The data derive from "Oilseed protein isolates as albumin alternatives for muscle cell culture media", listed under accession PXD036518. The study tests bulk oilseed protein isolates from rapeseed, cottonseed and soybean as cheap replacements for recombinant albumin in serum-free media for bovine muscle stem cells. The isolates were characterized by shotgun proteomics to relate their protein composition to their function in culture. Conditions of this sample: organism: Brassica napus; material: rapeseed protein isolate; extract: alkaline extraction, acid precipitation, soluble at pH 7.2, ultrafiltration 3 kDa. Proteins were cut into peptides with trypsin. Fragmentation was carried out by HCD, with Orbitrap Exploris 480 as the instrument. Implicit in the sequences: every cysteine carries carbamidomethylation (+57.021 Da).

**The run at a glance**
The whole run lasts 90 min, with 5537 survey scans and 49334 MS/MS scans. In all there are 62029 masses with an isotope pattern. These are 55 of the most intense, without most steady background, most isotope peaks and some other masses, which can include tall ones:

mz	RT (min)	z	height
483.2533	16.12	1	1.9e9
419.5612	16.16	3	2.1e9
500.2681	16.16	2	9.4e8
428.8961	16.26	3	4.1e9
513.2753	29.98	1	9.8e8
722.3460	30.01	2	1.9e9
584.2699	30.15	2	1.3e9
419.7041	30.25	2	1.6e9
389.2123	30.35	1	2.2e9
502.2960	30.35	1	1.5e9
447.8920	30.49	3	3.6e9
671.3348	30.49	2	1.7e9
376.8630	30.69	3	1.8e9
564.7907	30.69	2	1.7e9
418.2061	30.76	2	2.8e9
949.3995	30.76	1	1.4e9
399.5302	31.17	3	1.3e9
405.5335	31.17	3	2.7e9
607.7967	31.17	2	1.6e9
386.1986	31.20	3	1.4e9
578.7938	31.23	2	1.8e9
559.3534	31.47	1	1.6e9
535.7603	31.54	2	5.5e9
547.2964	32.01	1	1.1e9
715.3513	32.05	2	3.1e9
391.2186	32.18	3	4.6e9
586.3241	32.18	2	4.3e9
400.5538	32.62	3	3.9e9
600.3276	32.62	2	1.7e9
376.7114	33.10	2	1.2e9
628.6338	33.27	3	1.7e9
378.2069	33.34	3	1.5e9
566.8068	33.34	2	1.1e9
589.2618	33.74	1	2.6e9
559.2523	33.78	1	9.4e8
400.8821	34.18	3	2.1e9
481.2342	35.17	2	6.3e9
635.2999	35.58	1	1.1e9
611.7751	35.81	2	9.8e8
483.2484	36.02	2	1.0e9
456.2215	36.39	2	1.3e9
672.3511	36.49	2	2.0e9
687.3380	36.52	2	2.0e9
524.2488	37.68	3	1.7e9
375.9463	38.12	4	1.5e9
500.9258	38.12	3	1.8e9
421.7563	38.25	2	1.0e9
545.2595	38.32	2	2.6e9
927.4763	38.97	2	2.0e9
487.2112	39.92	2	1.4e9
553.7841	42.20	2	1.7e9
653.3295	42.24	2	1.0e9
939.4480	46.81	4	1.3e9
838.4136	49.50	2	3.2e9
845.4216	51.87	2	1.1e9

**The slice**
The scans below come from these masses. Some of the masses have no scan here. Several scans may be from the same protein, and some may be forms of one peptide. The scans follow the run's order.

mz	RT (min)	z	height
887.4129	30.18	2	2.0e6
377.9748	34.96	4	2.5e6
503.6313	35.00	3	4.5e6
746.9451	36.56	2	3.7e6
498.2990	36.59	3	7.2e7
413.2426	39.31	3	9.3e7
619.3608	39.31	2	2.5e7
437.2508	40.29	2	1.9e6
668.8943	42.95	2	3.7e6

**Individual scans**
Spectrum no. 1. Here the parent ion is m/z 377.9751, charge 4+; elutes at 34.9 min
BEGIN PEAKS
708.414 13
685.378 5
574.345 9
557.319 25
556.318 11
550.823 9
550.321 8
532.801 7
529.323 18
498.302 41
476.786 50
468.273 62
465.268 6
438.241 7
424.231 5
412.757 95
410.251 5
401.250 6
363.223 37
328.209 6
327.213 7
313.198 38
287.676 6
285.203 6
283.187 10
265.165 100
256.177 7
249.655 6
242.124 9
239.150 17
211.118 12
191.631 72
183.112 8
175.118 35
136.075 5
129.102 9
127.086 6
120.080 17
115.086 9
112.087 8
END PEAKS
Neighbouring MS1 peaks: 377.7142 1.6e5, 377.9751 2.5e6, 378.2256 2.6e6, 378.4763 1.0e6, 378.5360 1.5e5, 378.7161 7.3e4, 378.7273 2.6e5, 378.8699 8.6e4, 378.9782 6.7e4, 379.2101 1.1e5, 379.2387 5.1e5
Candidates:
* VRGPFQVARPP(ox)LR: very low
* VRGPFQVARPP(ox)IR: very low
Fragment matches for the first candidate: {"175.118": "y(1) +R", "401.250": "y(3) +P(ox)L", "498.302": "y(4) +P", "249.655": "y(4)++", "363.223": "y(6)++ +AR", "412.757": "y(7)++ +V", "476.786": "y(8)++ +Q", "550.321": "y(9)++ +F", "256.177": "b(2) +VR", "313.198": "b(3) +G", "410.251": "b(4) +P", "557.319": "b(5) +F", "685.378": "b(6) +Q", "708.414": "y(6)-NH3", "468.273": "y(8)-NH3++", "239.150": "b(2)-NH3", "120.080": "b(2)-NH3++", "285.203": "a(3)", "529.323": "a(5)", "327.213": "internal-VAR", "112.087": "imm(R-NH3)", "550.823": "y(9)++ M+1"}

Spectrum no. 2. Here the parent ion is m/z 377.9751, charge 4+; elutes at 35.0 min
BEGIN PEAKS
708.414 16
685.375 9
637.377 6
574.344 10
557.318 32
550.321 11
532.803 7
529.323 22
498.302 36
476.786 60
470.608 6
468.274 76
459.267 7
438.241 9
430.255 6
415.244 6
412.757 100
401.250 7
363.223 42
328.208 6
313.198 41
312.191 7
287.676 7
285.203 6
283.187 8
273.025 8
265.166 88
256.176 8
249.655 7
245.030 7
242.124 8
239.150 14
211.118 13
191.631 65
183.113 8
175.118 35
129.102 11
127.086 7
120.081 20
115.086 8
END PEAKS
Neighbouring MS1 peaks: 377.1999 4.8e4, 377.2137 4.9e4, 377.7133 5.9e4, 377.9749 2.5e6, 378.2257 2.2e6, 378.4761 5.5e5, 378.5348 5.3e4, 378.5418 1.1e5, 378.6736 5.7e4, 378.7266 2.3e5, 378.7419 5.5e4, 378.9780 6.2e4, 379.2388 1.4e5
Candidates:
* VRGPFQVARPP(ox)LR: very low
* VRGPFQVARPP(ox)IR: very low
Fragment matches for the first candidate: {"175.118": "y(1) +R", "401.250": "y(3) +P(ox)L", "498.302": "y(4) +P", "249.655": "y(4)++", "363.223": "y(6)++ +AR", "412.757": "y(7)++ +V", "476.786": "y(8)++ +Q", "550.321": "y(9)++ +F", "470.608": "y(12)+++ +RGP", "256.176": "b(2) +VR", "313.198": "b(3) +G", "557.318": "b(5) +PF", "685.375": "b(6) +Q", "637.377": "y(5)-NH3", "708.414": "y(6)-NH3", "468.274": "y(8)-NH3++", "239.150": "b(2)-NH3", "120.081": "b(2)-NH3++", "285.203": "a(3)", "529.323": "a(5)"}

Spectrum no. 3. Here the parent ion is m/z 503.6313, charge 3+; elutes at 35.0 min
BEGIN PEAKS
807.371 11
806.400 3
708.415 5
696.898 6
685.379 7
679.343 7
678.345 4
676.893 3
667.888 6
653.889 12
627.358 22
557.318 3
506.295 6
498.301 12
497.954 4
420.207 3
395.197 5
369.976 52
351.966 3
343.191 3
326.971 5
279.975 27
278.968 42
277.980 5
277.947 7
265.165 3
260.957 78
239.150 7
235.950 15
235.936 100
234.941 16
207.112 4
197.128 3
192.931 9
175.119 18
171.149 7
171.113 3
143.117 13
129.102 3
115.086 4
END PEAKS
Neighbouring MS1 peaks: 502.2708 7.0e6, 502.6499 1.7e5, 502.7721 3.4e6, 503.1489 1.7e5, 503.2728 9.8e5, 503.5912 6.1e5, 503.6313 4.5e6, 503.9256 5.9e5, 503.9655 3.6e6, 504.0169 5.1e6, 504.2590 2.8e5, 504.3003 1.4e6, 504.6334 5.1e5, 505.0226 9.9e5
Candidates:
* VRGPFQVARPP(ox)LR: very low
* VRGPFQVARPP(ox)IR: very low
* VRGPFQVARP(ox)PLR: very low
Fragment matches for the first candidate: {"175.119": "y(1) +R", "498.301": "y(4) +PP(ox)L", "627.358": "y(11)++", "557.318": "b(5)", "685.379": "b(6) +Q", "343.191": "b(6)++", "506.295": "b(9)++ +VAR", "667.888": "b(12)++ +PP(ox)L", "708.415": "y(6)-NH3", "696.898": "y(12)-NH3++", "239.150": "b(2)-NH3", "497.954": "precursor-NH3+++"}

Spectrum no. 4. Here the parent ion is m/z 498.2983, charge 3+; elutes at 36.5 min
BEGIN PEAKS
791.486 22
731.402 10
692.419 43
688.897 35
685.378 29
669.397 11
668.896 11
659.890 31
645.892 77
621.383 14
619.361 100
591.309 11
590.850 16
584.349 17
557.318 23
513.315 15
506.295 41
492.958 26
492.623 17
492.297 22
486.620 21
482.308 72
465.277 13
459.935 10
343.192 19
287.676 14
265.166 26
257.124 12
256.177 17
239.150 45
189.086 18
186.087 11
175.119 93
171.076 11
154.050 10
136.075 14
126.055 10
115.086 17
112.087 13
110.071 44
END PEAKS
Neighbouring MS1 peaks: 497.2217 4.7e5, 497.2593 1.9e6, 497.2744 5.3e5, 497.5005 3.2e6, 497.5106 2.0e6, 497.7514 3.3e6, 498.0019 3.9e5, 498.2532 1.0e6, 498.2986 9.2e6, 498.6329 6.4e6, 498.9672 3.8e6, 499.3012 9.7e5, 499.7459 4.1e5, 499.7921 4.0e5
Candidates:
* VRGPFQVARPPLR: low
* VRGPFQVARPPIR: low
Fragment matches for the first candidate: {"175.119": "y(1) +R", "482.308": "y(4) +PPL", "590.850": "y(10)++", "619.361": "y(11)++ +G", "256.177": "b(2) +VR", "557.318": "b(5) +GPF", "685.378": "b(6) +Q", "343.192": "b(6)++", "506.295": "b(9)++ +VAR", "659.890": "b(12)++ +PPL", "465.277": "y(4)-NH3", "621.383": "y(5)-NH3", "692.419": "y(6)-NH3", "791.486": "y(7)-NH3", "688.897": "y(12)-NH3++", "239.150": "b(2)-NH3", "492.297": "precursor-H2O+++", "492.623": "precursor-NH3+++", "112.087": "imm(R-NH3)", "492.958": "precursor-NH3+++ M+1"}

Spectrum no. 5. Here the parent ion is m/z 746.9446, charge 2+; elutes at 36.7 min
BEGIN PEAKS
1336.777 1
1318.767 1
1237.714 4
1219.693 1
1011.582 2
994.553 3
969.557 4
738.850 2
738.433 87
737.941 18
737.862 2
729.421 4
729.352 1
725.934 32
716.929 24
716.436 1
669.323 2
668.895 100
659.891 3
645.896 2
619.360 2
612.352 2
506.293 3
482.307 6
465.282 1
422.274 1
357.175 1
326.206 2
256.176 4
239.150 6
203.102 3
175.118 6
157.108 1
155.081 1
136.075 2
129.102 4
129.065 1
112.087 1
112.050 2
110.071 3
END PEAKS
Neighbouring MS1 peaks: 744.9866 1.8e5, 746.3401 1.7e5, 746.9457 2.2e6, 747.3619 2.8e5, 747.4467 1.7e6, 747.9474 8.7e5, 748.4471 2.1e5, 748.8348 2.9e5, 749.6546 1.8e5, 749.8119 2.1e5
Candidates:
* VRGPFQVARPPIR: very low
* VRGPFQVARPPLR: very low
Fragment matches for the first candidate: {"175.118": "y(1) +R", "482.307": "y(4) +PPI", "1237.714": "y(11)", "619.360": "y(11)++", "256.176": "b(2) +VR", "1011.582": "b(9)", "506.293": "b(9)++", "1318.767": "b(12) +PPI", "659.891": "b(12)++", "157.108": "y(1)-H2O", "465.282": "y(4)-NH3", "239.150": "b(2)-NH3", "994.553": "b(9)-NH3", "737.941": "precursor-H2O++", "738.433": "precursor-NH3++", "155.081": "internal-GP", "112.087": "imm(R-NH3)"}

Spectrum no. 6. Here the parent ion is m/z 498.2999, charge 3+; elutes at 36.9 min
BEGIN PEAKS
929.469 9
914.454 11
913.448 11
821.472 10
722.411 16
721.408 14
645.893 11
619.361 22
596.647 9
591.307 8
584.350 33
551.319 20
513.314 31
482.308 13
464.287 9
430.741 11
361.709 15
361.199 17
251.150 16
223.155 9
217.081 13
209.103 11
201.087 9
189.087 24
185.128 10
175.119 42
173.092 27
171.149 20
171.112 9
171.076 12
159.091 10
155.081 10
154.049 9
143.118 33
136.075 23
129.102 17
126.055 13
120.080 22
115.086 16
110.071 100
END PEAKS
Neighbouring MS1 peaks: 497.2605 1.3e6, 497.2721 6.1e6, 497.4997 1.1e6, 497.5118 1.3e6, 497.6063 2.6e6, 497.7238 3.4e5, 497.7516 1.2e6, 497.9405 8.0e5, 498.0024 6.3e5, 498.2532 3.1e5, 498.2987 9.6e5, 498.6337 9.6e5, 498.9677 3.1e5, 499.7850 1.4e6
Candidates:
* VRGPFQVARPPIR: very low
* VRGPFQVARPPLR: very low
Fragment matches for the first candidate: {"175.119": "y(1) +R", "482.308": "y(4) +PPI", "619.361": "y(11)++", "120.080": "b(2)-NH3++"}

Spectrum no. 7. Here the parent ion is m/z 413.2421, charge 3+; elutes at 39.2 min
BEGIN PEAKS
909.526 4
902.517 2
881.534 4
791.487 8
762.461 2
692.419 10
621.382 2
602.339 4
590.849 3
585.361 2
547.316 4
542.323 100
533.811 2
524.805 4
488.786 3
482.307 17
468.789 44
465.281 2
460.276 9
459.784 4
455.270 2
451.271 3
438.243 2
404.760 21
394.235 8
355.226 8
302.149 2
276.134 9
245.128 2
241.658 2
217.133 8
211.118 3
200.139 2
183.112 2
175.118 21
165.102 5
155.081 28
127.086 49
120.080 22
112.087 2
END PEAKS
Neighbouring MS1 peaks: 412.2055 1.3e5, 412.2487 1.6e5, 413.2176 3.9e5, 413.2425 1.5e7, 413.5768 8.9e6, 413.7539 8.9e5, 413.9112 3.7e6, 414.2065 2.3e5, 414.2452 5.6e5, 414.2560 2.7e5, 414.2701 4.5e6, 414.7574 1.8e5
Candidates:
* GPFQVARPPIR: low
* GPFQVARPPLR: low
Fragment matches for the first candidate: {"175.118": "y(1) +R", "482.307": "y(4) +PPI", "241.658": "y(4)++", "355.226": "y(6)++ +AR", "404.760": "y(7)++ +V", "468.789": "y(8)++ +Q", "542.323": "y(9)++ +F", "590.849": "y(10)++ +P", "394.235": "y(10)+++", "155.081": "b(2) +GP", "302.149": "b(3) +F", "465.281": "y(4)-NH3", "621.382": "y(5)-NH3", "692.419": "y(6)-NH3", "791.487": "y(7)-NH3", "460.276": "y(8)-NH3++", "533.811": "y(9)-NH3++", "127.086": "a(2)", "217.133": "internal-PF-CO", "245.128": "internal-PF", "276.134": "internal-FQ", "455.270": "internal-QVAR", "112.087": "imm(R-NH3)", "120.080": "imm(F)"}

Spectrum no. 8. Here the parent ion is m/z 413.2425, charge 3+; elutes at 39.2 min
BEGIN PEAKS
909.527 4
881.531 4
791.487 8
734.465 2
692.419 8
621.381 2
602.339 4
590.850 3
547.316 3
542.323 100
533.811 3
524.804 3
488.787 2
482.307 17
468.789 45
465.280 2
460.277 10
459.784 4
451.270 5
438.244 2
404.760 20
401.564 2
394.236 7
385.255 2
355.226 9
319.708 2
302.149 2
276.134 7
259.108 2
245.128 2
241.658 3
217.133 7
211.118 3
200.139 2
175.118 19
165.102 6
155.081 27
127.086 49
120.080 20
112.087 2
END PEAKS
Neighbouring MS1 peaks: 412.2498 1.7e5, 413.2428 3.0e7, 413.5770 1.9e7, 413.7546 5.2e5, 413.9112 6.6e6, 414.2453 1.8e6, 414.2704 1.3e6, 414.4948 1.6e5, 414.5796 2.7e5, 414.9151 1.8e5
Candidates:
* GPFQVARPPIR: low
* GPFQVARPPLR: low
Fragment matches for the first candidate: {"175.118": "y(1) +R", "385.255": "y(3) +PI", "482.307": "y(4) +P", "241.658": "y(4)++", "319.708": "y(5)++ +R", "355.226": "y(6)++ +A", "404.760": "y(7)++ +V", "468.789": "y(8)++ +Q", "542.323": "y(9)++ +F", "590.850": "y(10)++ +P", "394.236": "y(10)+++", "155.081": "b(2) +GP", "302.149": "b(3) +F", "465.280": "y(4)-NH3", "621.381": "y(5)-NH3", "692.419": "y(6)-NH3", "791.487": "y(7)-NH3", "460.277": "y(8)-NH3++", "533.811": "y(9)-NH3++", "127.086": "a(2)", "217.133": "internal-PF-CO", "245.128": "internal-PF", "276.134": "internal-FQ", "112.087": "imm(R-NH3)", "120.080": "imm(F)"}

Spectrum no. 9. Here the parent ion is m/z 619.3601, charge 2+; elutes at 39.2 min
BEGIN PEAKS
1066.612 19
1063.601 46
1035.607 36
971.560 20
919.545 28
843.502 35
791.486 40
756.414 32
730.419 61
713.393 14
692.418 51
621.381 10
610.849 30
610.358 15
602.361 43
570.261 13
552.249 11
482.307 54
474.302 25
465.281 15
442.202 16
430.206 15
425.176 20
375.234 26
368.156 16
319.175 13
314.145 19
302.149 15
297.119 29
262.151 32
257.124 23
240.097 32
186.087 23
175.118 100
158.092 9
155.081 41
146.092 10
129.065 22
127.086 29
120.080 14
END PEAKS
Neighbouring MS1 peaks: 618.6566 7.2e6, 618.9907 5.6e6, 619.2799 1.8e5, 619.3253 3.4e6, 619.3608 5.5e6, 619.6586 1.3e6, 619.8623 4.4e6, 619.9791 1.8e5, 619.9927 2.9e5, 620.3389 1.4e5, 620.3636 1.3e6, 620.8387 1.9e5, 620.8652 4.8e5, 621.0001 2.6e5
Candidates:
* GPFQVARPPIR: low
* GPFQVARPPLR: low
Fragment matches for the first candidate: {"175.118": "y(1) +R", "482.307": "y(4) +PPI", "155.081": "b(2) +GP", "302.149": "b(3) +F", "430.206": "b(4) +Q", "756.414": "b(7) +VAR", "1063.601": "b(10) +PPI", "158.092": "y(1)-NH3", "465.281": "y(4)-NH3", "621.381": "y(5)-NH3", "692.418": "y(6)-NH3", "791.486": "y(7)-NH3", "919.545": "y(8)-NH3", "1066.612": "y(9)-NH3", "127.086": "a(2)", "1035.607": "a(10)", "610.358": "precursor-H2O++", "610.849": "precursor-NH3++", "120.080": "imm(F)"}
Apparently also in the isolation window: QQQGQQGQQLQQVISR, 3+, precursor 618.66. Ions: b(2) 257.124, y(2) 262.151, y(3) 375.234, b(4) 442.202, y(4) 474.302, b(5) 570.261, y(5) 602.361, y(6) 730.419, y(7) 843.502, y(8) 971.560

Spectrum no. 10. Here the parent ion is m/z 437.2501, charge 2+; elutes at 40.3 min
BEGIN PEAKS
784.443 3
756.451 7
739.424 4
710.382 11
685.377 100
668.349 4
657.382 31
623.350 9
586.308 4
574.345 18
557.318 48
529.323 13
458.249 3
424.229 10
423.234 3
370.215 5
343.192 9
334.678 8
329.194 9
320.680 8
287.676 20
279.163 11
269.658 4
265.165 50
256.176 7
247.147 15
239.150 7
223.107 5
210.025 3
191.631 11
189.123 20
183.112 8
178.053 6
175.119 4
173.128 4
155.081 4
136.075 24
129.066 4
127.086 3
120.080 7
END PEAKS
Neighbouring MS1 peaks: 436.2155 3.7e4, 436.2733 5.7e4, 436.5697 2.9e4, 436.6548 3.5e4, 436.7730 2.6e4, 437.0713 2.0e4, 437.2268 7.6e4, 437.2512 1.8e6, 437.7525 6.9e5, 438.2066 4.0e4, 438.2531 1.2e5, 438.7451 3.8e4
Candidates:
* VRGPFQVA: fairly high
Fragment matches: {"189.123": "y(2) +VA", "256.176": "b(2) +VR", "557.318": "b(5) +GPF", "279.163": "b(5)++", "685.377": "b(6) +Q", "343.192": "b(6)++", "784.443": "b(7) +V", "239.150": "b(2)-NH3", "668.349": "b(6)-NH3", "334.678": "b(6)-NH3++", "529.323": "a(5)", "657.382": "a(6)", "756.451": "a(7)", "127.086": "internal-GP-CO", "155.081": "internal-GP", "458.249": "internal-RGPF", "120.080": "imm(F)"}

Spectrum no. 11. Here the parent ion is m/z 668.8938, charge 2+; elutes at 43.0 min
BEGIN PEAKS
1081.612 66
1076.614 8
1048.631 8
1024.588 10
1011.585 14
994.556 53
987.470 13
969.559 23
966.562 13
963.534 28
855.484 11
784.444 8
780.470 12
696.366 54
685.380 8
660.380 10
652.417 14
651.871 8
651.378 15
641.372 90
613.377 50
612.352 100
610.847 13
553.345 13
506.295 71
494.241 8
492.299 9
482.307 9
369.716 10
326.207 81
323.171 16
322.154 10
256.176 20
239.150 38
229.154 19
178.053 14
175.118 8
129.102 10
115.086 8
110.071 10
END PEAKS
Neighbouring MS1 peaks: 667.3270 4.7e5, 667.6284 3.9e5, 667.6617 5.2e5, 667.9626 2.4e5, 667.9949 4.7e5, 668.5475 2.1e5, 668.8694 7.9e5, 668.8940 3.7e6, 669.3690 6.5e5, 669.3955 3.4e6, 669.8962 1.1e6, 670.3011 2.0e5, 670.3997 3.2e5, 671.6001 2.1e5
Candidates:
* VRGPFQVARPPL: low
* VRGPFQVARPPI: low
Fragment matches for the first candidate: {"229.154": "y(2) +PL", "326.207": "y(3) +P", "482.307": "y(4) +R", "553.345": "y(5) +A", "652.417": "y(6) +V", "780.470": "y(7) +Q", "1024.588": "y(9) +PF", "1081.612": "y(10) +G", "256.176": "b(2) +VR", "685.380": "b(6)", "784.444": "b(7) +V", "855.484": "b(8) +A", "1011.585": "b(9) +R", "506.295": "b(9)++", "610.847": "y(11)-NH3++", "239.150": "b(2)-NH3", "994.556": "b(9)-NH3", "660.380": "precursor-NH3++"}

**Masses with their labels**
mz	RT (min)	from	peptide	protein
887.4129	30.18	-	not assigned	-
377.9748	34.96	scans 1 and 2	VRGPFQVARPP(ox)LR (only a guess)	11S globulin (A0A078FMU9), if the peptide is right
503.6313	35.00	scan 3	VRGPFQVARPP(ox)LR (only a guess)	11S globulin (A0A078FMU9), if the peptide is right
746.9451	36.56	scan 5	VRGPFQVARPPIR (only a guess)	11S globulin (A0A078FMU9), if the peptide is right
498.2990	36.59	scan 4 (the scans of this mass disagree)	VRGPFQVARPPLR (I or L uncertain)	11S globulin (A0A078FMU9)
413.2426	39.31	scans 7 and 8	GPFQVARPPIR (I or L uncertain)	11S globulin (A0A078FMU9)
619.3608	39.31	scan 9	GPFQVARPPIR (I or L uncertain)	11S globulin (A0A078FMU9)
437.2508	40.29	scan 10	VRGPFQVA	11S globulin (A0A078FMU9)
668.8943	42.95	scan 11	VRGPFQVARPPL (I or L uncertain)	11S globulin (A0A078FMU9)

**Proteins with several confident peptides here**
- Scans 4, 7, 8, 9, 10 and 11: 4 peptides of 11S globulin (BnaA08g13680D, A0A078FMU9). These scans cover residues 271-283 of its 493 residues. Scans 1, 2, 3, 5 and 6 may belong here too.